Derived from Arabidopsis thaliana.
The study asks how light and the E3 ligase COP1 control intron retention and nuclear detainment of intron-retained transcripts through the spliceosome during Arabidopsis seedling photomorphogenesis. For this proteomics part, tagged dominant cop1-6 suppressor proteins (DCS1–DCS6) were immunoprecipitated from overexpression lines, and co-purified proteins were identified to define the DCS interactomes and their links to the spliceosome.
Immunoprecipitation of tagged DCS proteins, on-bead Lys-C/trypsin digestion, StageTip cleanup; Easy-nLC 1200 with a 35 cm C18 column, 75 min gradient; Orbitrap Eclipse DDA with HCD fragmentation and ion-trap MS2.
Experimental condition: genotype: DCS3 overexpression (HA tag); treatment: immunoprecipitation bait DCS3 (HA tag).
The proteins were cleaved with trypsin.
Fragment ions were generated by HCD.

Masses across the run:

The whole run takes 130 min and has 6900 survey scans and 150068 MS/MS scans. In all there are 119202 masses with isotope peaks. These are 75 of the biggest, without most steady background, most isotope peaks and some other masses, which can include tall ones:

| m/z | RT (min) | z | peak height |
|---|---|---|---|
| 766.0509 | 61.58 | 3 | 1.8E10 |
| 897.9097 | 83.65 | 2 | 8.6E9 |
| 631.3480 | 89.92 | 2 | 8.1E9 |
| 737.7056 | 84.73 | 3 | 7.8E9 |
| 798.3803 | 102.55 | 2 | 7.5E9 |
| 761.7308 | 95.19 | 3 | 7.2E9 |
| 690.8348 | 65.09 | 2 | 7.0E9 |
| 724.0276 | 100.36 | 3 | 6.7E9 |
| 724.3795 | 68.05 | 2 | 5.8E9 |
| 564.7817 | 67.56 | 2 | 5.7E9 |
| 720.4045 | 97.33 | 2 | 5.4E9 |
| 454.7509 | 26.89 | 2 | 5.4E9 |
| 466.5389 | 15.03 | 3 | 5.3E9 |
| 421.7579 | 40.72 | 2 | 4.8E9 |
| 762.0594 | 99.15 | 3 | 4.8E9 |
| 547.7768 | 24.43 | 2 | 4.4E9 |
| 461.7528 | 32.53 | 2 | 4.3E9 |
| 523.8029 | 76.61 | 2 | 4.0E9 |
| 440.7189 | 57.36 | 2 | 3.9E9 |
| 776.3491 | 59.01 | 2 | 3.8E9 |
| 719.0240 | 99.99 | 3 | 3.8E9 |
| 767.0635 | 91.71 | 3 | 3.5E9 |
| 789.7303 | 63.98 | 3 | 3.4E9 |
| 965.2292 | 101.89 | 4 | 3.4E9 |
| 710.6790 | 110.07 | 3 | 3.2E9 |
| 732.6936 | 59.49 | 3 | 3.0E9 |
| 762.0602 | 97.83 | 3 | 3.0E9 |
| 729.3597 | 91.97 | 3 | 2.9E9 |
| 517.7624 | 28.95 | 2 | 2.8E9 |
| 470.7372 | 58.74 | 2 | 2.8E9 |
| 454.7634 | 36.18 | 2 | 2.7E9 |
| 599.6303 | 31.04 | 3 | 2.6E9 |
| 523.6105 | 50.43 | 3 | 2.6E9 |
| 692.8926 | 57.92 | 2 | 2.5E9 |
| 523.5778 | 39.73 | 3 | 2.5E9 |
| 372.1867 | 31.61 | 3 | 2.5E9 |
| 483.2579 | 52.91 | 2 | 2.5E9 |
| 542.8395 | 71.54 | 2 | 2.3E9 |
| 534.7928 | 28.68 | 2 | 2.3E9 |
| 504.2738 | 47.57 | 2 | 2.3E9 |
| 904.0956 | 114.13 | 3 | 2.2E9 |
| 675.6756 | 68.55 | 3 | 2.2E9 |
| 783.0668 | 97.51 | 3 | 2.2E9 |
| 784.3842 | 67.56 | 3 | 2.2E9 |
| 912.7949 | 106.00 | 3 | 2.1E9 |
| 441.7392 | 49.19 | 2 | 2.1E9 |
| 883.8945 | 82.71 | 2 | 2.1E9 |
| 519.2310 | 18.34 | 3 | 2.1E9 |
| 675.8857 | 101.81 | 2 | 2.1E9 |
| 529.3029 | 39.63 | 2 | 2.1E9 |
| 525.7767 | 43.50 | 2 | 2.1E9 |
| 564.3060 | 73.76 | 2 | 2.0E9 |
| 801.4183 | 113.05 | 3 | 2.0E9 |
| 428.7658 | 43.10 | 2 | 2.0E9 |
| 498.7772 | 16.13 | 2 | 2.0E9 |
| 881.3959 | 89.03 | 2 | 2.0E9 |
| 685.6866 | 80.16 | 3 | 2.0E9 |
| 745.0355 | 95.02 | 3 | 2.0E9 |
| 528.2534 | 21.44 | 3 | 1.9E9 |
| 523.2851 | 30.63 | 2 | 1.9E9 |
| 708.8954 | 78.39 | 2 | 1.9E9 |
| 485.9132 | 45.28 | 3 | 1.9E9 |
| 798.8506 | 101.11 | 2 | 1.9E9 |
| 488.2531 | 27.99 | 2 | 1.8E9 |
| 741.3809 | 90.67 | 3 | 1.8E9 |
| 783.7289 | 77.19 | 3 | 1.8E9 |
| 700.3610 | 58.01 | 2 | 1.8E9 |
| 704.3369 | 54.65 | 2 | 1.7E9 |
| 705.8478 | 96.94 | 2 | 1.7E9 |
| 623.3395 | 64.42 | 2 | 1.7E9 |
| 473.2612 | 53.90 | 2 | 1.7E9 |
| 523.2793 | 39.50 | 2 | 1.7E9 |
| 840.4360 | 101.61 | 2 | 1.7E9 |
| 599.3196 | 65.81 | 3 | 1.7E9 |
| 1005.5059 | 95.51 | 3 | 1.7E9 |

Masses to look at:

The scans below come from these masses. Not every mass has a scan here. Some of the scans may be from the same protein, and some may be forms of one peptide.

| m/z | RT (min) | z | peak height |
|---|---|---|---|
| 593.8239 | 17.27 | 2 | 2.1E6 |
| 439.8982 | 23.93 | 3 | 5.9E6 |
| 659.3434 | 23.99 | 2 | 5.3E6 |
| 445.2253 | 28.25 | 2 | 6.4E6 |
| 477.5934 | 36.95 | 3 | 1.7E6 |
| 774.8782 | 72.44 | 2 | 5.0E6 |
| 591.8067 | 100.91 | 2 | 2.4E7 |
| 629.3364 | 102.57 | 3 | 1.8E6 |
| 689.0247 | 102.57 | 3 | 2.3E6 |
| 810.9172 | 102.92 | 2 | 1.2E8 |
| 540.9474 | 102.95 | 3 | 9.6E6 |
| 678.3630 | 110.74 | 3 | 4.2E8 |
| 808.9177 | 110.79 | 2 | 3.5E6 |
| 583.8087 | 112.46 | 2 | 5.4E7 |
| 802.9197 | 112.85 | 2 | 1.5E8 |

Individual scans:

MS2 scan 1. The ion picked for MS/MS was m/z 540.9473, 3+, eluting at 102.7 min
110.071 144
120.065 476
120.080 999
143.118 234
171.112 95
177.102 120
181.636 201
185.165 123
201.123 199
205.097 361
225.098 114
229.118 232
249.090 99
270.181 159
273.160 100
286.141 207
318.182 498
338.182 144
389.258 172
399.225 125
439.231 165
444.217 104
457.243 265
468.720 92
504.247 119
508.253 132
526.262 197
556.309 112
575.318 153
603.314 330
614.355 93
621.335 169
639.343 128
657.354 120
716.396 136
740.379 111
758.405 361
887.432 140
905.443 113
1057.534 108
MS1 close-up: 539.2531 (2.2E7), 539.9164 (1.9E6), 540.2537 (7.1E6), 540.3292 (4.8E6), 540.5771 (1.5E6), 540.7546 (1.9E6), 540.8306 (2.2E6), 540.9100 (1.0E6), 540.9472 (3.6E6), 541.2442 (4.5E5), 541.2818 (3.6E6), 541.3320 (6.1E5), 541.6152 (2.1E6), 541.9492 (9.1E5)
Proposed peptide: FGIVEGLM(+15.99)TTVHSIT
Conf.: 99%
Fragment matches:
y1+ 120.065
y4+ 457.243
y5+ 556.309
y6+ 657.354
y7+ 758.405
y8+ 905.443
b2+ 205.097
b3+ 318.182
b6+ 603.314
b7+ 716.396
y4-H2O+ 439.231
y6-H2O+ 639.343
y8-H2O+ 887.432
y8-H2O++ 444.217
y10-H2O+ 1057.534
a2+ 177.102
a6+ 575.318
internal-GI-CO 143.118
internal-GI 171.112
internal-TV 201.123
internal-HS 225.098
internal-VE 229.118
internal-M(+15.99)T 249.090
internal-GIV 270.181
internal-VEG 286.141
internal-TVH 338.182
internal-GIVE 399.225
imm H 110.071
imm F 120.080

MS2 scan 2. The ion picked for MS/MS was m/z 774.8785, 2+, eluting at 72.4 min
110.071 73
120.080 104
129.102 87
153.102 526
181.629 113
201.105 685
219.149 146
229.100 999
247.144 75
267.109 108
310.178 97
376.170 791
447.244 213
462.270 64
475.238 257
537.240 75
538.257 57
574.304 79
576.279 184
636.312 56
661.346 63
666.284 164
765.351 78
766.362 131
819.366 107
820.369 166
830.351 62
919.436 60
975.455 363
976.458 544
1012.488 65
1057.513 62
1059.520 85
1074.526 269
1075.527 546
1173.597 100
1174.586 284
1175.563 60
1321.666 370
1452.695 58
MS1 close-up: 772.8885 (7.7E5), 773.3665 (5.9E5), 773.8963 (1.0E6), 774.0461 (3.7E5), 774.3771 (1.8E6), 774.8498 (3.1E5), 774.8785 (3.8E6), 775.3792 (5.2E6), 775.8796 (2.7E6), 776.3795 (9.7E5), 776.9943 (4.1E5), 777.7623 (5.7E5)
Proposed peptide: PMFVVGVNEHEYK
Conf.: 98%
Fragment matches:
y2+ 310.178
y4+ 576.279
y6+ 819.366
y8+ 975.455
y9+ 1074.526
y10+ 1173.597
b2+ 229.100
b3+ 376.170
b4+ 475.238
b5+ 574.304
y1-H2O+ 129.102
a2+ 201.105
a4+ 447.244
prec-NH3++ 766.362
internal-FV-CO 219.149
internal-FV 247.144
internal-EH 267.109
imm H 110.071
imm F 120.080

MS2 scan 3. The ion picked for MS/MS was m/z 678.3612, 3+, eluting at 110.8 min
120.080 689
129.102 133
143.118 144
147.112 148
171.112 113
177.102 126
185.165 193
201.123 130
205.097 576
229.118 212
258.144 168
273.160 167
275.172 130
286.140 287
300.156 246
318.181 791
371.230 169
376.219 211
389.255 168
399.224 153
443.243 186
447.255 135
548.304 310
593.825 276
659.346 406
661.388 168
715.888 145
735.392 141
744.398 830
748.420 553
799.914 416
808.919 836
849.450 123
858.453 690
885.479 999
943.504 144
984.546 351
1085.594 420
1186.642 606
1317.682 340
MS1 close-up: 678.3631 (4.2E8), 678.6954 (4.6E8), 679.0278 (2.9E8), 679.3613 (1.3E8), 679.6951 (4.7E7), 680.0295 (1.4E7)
Against scan 1, the neutral mass is about 412.24 Da heavier. Shared peaks include that scan's b2+ and b3+. Shifted by that mass: scan 1's y8+ to 1317.682 (y12+ here).
Proposed peptide: FGIVEGLMTTVHSITATQK
Conf.: 99%
Fragment matches:
y1+ 147.112
y2+ 275.172
y3+ 376.219
y4+ 447.255
y5+ 548.304
y6+ 661.388
y7+ 748.420
y8+ 885.479
y8++ 443.243
y9+ 984.546
y10+ 1085.594
y11+ 1186.642
y11++ 593.825
y12+ 1317.682
y12++ 659.346
y13++ 715.888
y14++ 744.398
y15++ 808.919
y16++ 858.453
y18++ 943.504
b2+ 205.097
b3+ 318.181
y1-H2O+ 129.102
y2-NH3+ 258.144
y14-H2O++ 735.392
y15-H2O++ 799.914
y16-H2O++ 849.450
a2+ 177.102
internal-GI-CO 143.118
internal-GI 171.112
internal-TV 201.123
internal-VE 229.118
internal-VEG 286.140
internal-EGL 300.156
internal-GIVE 399.224
imm F 120.080

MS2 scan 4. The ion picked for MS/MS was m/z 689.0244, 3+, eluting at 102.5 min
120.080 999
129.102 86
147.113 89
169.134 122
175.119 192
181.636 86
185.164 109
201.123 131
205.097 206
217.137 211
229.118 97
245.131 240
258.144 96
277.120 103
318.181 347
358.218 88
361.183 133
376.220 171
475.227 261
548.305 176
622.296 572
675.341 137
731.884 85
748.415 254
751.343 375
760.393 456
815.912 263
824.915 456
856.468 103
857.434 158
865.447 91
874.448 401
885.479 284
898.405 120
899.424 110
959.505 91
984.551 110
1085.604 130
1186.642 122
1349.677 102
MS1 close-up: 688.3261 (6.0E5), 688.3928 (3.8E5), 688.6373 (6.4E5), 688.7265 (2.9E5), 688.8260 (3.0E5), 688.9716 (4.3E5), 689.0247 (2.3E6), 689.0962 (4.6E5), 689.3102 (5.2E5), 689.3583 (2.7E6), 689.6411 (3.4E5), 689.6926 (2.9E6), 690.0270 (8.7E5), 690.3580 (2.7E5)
Compared with scan 3, this peptide measures about 31.99 Da heavier. Recurring here: that scan's y1+, y3+, y5+, y7+, y8+, y9+, y10+ and y11+. Shifted by that mass, divided by the ion's charge: scan 3's y12+ to 1349.677, y12++ to 675.341, y13++ to 731.884, y14++ to 760.393, y15++ to 824.915.
Proposed peptide: FGIVEGLM(+31.99)TTVHSITATQK
Conf.: 90%
Fragment matches:
y1+ 147.113
y3+ 376.220
y5+ 548.305
y7+ 748.415
y8+ 885.479
y9+ 984.551
y10+ 1085.604
y11+ 1186.642
y12+ 1349.677
y12++ 675.341
y13++ 731.884
y14++ 760.393
y15++ 824.915
y16++ 874.448
y18++ 959.505
b2+ 205.097
b3+ 318.181
y1-H2O+ 129.102
y2-NH3+ 258.144
y15-H2O++ 815.912
y16-H2O++ 865.447
internal-TV 201.123
internal-VE 229.118
internal-LM(+31.99) 277.120
imm F 120.080

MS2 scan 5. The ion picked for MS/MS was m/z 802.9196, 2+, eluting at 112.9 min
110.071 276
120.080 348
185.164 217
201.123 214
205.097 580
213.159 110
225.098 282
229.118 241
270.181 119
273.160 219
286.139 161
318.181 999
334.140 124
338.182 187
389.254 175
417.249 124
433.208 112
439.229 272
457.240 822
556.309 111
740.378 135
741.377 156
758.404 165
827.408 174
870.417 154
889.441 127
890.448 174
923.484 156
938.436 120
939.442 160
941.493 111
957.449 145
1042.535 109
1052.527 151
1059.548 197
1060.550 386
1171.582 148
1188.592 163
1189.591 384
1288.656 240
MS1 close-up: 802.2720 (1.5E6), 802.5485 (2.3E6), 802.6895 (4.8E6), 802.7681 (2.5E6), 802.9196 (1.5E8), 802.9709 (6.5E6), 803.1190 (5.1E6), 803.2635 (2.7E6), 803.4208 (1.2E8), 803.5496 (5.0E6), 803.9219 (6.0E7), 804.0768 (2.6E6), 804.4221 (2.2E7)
Relative to scan 1, this peptide measures about 16.00 Da lighter. The peaks in common include scan 1's b2+, b3+, y4+, y5+ and y7+. Shifted by that mass: that scan's y8+ to 889.441.
Proposed peptide: FGIVEGLMTTVHSIT
Conf.: 99%
Fragment matches:
y4+ 457.240
y5+ 556.309
y7+ 758.404
y8+ 889.441
y10+ 1059.548
y11+ 1188.592
b2+ 205.097
b3+ 318.181
b4+ 417.249
y4-H2O+ 439.229
a4+ 389.254
internal-IV-CO 185.164
internal-TV 201.123
internal-IV 213.159
internal-HS 225.098
internal-VE 229.118
internal-GIV 270.181
internal-VEG 286.139
internal-MTT 334.140
internal-TVH 338.182
internal-MTTV 433.208
imm H 110.071
imm F 120.080

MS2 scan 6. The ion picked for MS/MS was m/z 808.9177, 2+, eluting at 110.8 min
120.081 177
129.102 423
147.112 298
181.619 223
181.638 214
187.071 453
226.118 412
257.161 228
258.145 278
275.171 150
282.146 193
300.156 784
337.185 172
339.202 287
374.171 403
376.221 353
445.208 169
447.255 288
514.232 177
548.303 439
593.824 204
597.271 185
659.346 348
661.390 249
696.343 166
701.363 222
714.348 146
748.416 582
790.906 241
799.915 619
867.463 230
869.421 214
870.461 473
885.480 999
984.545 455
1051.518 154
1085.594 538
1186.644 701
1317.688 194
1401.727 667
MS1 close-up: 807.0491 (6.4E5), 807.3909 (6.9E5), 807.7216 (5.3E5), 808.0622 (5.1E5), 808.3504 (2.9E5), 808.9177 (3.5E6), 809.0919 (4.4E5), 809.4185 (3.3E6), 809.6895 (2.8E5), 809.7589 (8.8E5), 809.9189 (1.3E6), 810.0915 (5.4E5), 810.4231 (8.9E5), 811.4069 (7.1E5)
Against scan 3, this peptide measures about 416.24 Da lighter. Recurring here: scan 3's y7+, y8+, y9+, y10+, y11+, y11++, y12+ and y12++.
Proposed peptide: EGLMTTVHSITATQK
Conf.: 99%
Fragment matches:
y1+ 147.112
y2+ 275.171
y3+ 376.221
y4+ 447.255
y5+ 548.303
y6+ 661.390
y7+ 748.416
y8+ 885.480
y9+ 984.545
y10+ 1085.594
y11+ 1186.644
y11++ 593.824
y12+ 1317.688
y12++ 659.346
b2+ 187.071
b3+ 300.156
b8+ 869.421
y1-H2O+ 129.102
y2-H2O+ 257.161
y2-NH3+ 258.145
y8-H2O+ 867.463
b3-H2O+ 282.146
b5-H2O+ 514.232
b7-H2O+ 714.348
b10-H2O+ 1051.518
prec-H2O++ 799.915

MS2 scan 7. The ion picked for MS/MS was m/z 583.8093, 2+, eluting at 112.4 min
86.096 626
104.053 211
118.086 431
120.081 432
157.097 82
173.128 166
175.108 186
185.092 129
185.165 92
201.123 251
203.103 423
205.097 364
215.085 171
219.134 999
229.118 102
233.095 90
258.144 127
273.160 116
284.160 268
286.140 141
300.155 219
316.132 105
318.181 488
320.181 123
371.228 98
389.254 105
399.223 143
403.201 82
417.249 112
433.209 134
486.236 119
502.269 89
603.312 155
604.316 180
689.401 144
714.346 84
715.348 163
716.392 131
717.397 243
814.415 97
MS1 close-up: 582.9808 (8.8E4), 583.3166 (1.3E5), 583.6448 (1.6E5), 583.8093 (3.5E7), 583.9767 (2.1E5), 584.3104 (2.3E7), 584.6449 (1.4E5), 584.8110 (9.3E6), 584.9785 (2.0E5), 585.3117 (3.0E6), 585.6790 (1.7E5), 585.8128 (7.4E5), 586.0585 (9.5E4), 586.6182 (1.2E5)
Against scan 5, this peptide measures about 438.22 Da lighter. Recurring here: that scan's b2+, b3+ and b4+. Shifted by that mass: that scan's y5+ to 118.086 (y1+ here), y7+ to 320.181 (y3+ here).
Proposed peptide: FGIVEGLMTTV
Conf.: 99%
Fragment matches:
y1+ 118.086
y2+ 219.134
y3+ 320.181
b2+ 205.097
b3+ 318.181
b4+ 417.249
b6+ 603.312
b7+ 716.392
y2-H2O+ 201.123
y4-H2O+ 433.209
a4+ 389.254
internal-TT-CO 175.108
internal-TT-H2O 185.092
internal-TT 203.103
internal-MT-H2O 215.085
internal-VE 229.118
internal-MT 233.095
internal-VEG 286.140
internal-EGL 300.155
internal-GIVE 399.223
internal-GLMT 403.201
imm L/I 86.096
imm M 104.053
imm F 120.081

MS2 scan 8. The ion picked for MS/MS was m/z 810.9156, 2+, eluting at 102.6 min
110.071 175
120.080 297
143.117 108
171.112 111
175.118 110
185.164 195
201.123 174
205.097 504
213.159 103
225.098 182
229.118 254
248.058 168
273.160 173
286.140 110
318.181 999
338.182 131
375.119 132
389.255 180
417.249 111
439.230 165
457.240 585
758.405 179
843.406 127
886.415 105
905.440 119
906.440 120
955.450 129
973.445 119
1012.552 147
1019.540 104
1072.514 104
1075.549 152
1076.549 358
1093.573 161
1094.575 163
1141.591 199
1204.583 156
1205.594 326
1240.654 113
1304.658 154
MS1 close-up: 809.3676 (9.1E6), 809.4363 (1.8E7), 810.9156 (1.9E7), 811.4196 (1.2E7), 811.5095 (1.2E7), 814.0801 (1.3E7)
Same neutral mass as scan 1, in a different charge state and at about the same time. Recurring here: scan 1's b2+, b3+, y4+, y7+ and y8+.
Proposed peptide: FGIVEGLM(+15.99)TTVHSIT
Conf.: 99%
Fragment matches:
y4+ 457.240
y7+ 758.405
y8+ 905.440
y10+ 1075.549
y11+ 1204.583
b2+ 205.097
b3+ 318.181
b4+ 417.249
y4-H2O+ 439.230
a4+ 389.255
internal-GI-CO 143.117
internal-GI 171.112
internal-IV-CO 185.164
internal-TV 201.123
internal-IV 213.159
internal-HS 225.098
internal-VE 229.118
internal-VEG 286.140
internal-TVH 338.182
imm H 110.071
imm F 120.080
y8+ isotope 906.440

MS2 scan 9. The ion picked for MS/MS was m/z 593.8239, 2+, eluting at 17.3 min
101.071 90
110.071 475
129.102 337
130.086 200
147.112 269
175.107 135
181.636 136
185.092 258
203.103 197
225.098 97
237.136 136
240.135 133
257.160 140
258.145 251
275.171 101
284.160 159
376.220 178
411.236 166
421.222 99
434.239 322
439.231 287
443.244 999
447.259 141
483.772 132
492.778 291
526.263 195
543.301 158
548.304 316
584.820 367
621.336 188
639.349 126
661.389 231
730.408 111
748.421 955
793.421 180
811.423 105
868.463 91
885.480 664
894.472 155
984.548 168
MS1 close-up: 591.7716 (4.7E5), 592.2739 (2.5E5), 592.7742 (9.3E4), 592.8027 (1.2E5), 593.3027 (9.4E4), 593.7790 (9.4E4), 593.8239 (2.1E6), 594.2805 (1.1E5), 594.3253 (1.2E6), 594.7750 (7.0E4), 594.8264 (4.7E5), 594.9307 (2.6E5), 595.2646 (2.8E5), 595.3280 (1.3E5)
Against scan 6, this peptide measures about 430.19 Da lighter. Shared peaks include scan 6's y2+, y3+, y4+, y5+, y6+, y7+, y8+ and y9+. Moved by the same mass: scan 6's b8+ to 439.231 (b4+ here).
Proposed peptide: TTVHSITATQK
Conf.: 99%
Fragment matches:
y1+ 147.112
y2+ 275.171
y3+ 376.220
y4+ 447.259
y5+ 548.304
y6+ 661.389
y7+ 748.421
y8+ 885.480
y8++ 443.244
y9+ 984.548
y9++ 492.778
y10++ 543.301
b2+ 203.103
b4+ 439.231
b5+ 526.263
b6+ 639.349
y1-H2O+ 129.102
y1-NH3+ 130.086
y2-H2O+ 257.160
y2-NH3+ 258.145
y7-H2O+ 730.408
y8-H2O++ 434.239
y9-H2O++ 483.772
b2-H2O+ 185.092
b3-H2O+ 284.160
b4-H2O+ 421.222
b6-H2O+ 621.336
b8-H2O+ 793.421
b9-H2O+ 894.472
a2+ 175.107
a4+ 411.236
prec-H2O++ 584.820
internal-HS 225.098
internal-VH 237.136
imm Q 101.071
imm H 110.071

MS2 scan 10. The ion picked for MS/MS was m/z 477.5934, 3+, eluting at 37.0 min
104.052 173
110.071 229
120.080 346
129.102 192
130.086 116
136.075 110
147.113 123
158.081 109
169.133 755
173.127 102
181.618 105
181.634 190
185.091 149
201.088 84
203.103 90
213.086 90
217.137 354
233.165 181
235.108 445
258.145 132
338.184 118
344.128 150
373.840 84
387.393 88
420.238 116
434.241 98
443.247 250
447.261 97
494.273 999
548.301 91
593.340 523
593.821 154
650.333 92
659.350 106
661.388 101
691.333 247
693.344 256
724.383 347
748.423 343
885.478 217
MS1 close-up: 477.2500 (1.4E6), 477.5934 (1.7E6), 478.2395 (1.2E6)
Against scan 6, this peptide measures about 186.06 Da lighter. Recurring here: that scan's y1+, y4+, y5+, y6+, y7+, y8+, y11++ and y12++.
Proposed peptide: LMTTVHSITATQK
Conf.: 99%
Fragment matches:
y1+ 147.113
y4+ 447.261
y5+ 548.301
y6+ 661.388
y7+ 748.423
y8+ 885.478
y8++ 443.247
y11++ 593.821
y12++ 659.350
y1-H2O+ 129.102
y1-NH3+ 130.086
y2-NH3+ 258.145
y8-H2O++ 434.241
y12-H2O++ 650.333
a2+ 217.137
internal-TVH 338.184
imm M 104.052
imm H 110.071

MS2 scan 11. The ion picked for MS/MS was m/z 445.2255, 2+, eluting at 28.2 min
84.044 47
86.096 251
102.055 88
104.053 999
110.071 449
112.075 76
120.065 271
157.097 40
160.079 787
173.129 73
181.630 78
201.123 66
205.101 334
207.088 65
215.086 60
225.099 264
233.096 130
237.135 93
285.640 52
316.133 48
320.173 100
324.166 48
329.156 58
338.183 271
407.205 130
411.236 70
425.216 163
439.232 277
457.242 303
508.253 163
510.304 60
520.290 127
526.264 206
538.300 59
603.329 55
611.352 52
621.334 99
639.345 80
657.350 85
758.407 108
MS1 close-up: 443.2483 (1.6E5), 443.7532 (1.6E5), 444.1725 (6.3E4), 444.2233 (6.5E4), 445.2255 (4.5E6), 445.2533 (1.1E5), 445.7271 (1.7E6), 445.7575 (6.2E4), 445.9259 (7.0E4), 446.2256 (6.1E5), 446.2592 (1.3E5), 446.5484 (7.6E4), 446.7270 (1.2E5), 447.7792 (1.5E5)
Against scan 1, the neutral mass is about 731.38 Da lighter. Shared peaks include scan 1's y1+, y4+ and y7+.
Proposed peptide: MTTVHSIT
Conf.: 99%
Fragment matches:
y1+ 120.065
y4+ 457.242
y7+ 758.407
b2+ 233.096
b5++ 285.640
b6++ 329.156
y1-H2O+ 102.055
y4-H2O+ 439.232
y5-H2O+ 538.300
y6-H2O+ 639.345
y6-H2O++ 320.173
b2-H2O+ 215.086
b3-H2O+ 316.133
a2+ 205.101
internal-TV-CO 173.129
internal-TV 201.123
internal-HS-H2O 207.088
internal-HS 225.099
internal-VH 237.135
internal-VHS 324.166
internal-TVH 338.183
internal-TVHS 425.216
imm L/I 86.096
imm M 104.053
imm H 110.071

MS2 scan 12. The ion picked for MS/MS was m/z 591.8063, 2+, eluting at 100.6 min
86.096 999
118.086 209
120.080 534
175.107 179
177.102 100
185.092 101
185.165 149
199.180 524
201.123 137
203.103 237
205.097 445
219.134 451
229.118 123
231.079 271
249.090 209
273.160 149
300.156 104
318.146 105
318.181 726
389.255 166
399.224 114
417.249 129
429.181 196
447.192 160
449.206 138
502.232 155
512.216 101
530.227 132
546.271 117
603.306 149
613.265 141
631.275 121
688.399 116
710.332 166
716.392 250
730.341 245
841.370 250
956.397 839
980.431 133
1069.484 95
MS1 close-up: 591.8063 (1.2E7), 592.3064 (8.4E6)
Against scan 7, the neutral mass is about 15.99 Da heavier. The peaks in common include that scan's b2+, b3+, b4+, b6+, b7+, y1+ and y2+.
Proposed peptide: FGIVEGLM(+15.99)TTV
Conf.: 99%
Fragment matches:
y1+ 118.086
y2+ 219.134
b2+ 205.097
b3+ 318.181
b4+ 417.249
b6+ 603.306
b7+ 716.392
y2-H2O+ 201.123
y4-H2O+ 449.206
a2+ 177.102
a4+ 389.255
a7+ 688.399
internal-TT-CO 175.107
internal-TT-H2O 185.092
internal-TT 203.103
internal-VE 229.118
internal-M(+15.99)T-H2O 231.079
internal-M(+15.99)T 249.090
internal-EGL 300.156
internal-GLM(+15.99) 318.146
internal-GIVE 399.224
internal-EGLM(+15.99) 447.192
imm L/I 86.096
imm F 120.080

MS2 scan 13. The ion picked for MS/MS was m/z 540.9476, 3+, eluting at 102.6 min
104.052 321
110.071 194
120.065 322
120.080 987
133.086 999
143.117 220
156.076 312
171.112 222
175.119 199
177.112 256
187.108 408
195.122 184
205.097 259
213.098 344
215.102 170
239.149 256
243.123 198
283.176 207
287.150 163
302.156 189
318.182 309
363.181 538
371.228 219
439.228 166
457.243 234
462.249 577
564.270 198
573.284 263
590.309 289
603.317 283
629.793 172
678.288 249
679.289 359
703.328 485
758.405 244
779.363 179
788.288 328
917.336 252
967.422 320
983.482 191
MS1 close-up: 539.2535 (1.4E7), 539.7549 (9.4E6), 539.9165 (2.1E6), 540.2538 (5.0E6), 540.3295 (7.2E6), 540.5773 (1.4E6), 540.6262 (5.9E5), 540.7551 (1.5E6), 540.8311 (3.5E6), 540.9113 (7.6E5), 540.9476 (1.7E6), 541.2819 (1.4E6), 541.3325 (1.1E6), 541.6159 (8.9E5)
The same precursor as scan 1 and at about the same time. Shared peaks include that scan's b2+, b3+, b6+, y1+, y4+ and y7+.
Proposed peptide: FGIVEGLM(+15.99)TTVHSIT
Conf.: 90%
Fragment matches:
y1+ 120.065
y4+ 457.243
y7+ 758.405
b2+ 205.097
b3+ 318.182
b6+ 603.317
y4-H2O+ 439.228
imm M 104.052
imm H 110.071
imm F 120.080

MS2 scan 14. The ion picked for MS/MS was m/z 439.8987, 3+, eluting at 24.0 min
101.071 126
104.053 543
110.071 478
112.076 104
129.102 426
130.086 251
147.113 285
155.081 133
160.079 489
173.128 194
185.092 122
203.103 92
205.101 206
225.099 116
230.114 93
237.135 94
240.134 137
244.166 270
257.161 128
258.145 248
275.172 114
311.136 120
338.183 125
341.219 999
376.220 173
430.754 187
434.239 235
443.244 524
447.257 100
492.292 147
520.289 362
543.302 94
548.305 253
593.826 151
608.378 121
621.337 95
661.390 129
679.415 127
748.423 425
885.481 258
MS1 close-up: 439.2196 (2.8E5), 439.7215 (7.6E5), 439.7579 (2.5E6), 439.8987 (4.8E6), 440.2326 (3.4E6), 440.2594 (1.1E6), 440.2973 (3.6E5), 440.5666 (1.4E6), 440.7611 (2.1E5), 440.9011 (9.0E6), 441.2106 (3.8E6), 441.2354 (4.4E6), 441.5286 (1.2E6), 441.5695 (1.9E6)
Compared with scan 10, this peptide measures about 113.08 Da lighter. Shared peaks include that scan's y1+, y4+, y5+, y6+, y7+, y8+, y8++ and y11++.
Proposed peptide: MTTVHSITATQK
Conf.: 99%
Fragment matches:
y1+ 147.113
y2+ 275.172
y3+ 376.220
y4+ 447.257
y5+ 548.305
y6+ 661.390
y7+ 748.423
y8+ 885.481
y8++ 443.244
y10++ 543.302
y11++ 593.826
y1-H2O+ 129.102
y1-NH3+ 130.086
y2-H2O+ 257.161
y2-NH3+ 258.145
y8-H2O++ 434.239
a2+ 205.101
internal-TT-H2O 185.092
internal-TT 203.103
internal-HS 225.099
internal-TQ 230.114
internal-VH 237.135
internal-TVH 338.183
imm Q 101.071
imm M 104.053
imm H 110.071

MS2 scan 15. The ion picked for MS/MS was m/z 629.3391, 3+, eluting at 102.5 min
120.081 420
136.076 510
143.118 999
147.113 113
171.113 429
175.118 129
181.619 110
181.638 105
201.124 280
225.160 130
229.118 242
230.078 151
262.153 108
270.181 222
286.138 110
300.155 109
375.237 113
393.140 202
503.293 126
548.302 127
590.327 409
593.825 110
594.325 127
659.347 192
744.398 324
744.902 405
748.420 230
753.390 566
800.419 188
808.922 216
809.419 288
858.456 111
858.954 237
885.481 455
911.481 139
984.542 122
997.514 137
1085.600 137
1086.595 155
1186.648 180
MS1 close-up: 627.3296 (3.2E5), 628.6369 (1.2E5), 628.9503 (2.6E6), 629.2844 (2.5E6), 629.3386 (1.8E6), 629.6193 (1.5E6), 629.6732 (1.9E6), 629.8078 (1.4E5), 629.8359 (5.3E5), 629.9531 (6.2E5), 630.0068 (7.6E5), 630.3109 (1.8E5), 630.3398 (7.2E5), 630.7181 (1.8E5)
Against scan 3, this peptide measures about 147.07 Da lighter. Shared peaks include scan 3's y9+, y10+, y11+, y11++, y12++, y14++, y15++ and y16++. Moved by the same mass: scan 3's b3+ to 171.113 (b2+ here).
Proposed peptide: GIVEGLMTTVHSITATQK
Conf.: 99%
Fragment matches:
y1+ 147.113
y5+ 548.302
y7+ 748.420
y8+ 885.481
y9+ 984.542
y10+ 1085.600
y11+ 1186.648
y11++ 593.825
y12++ 659.347
y14++ 744.398
y15++ 808.922
y16++ 858.456
b2+ 171.113
b3+ 270.181
a2+ 143.118
internal-TV 201.124
internal-VE 229.118
internal-VEG 286.138
internal-EGL 300.155
y11++ isotope 594.325
y14++ isotope 744.902
y15++ isotope 809.419
y10+ isotope 1086.595

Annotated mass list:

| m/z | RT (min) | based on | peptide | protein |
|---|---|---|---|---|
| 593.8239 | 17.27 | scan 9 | TTVHSITATQK | GAPC2 (or a close relative) |
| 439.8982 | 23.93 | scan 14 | MTTVHSITATQK | GAPC2 (or a close relative) |
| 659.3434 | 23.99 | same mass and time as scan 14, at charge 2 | MTTVHSITATQK | GAPC2 (or a close relative) |
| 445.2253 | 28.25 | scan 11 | MTTVHSIT | GAPC2 (or a close relative) |
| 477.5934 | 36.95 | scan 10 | LMTTVHSITATQK | GAPC2 (or a close relative) |
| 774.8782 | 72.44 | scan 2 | PMFVVGVNEHEYK | GAPC2 (or a close relative) |
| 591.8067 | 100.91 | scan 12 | FGIVEGLM(+15.99)TTV | GAPC2 (or a close relative) |
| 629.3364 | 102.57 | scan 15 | GIVEGLMTTVHSITATQK | GAPC2 (or a close relative) |
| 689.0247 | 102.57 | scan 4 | FGIVEGLM(+31.99)TTVHSITATQK | GAPC2 (or a close relative) |
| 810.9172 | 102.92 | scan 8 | FGIVEGLM(+15.99)TTVHSIT | GAPC2 (or a close relative) |
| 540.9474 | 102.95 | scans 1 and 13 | FGIVEGLM(+15.99)TTVHSIT | GAPC2 (or a close relative) |
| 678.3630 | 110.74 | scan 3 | FGIVEGLMTTVHSITATQK | GAPC2 (or a close relative) |
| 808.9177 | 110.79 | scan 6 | EGLMTTVHSITATQK | GAPC2 (or a close relative) |
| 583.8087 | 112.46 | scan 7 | FGIVEGLMTTV | GAPC2 (or a close relative) |
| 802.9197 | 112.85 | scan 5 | FGIVEGLMTTVHSIT | GAPC2 (or a close relative) |

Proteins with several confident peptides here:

- Scans 1, 2, 3, 4, 5, 6, 7, 8, 9, 10, 11, 12, 13, 14 and 15: 10 peptides of Glyceraldehyde-3-phosphate dehydrogenase GAPC2, cytosolic (GAPC2, Q9FX54). These scans cover residues 133-145 and 172-190 of its 338 residues. Each could also come from a close relative.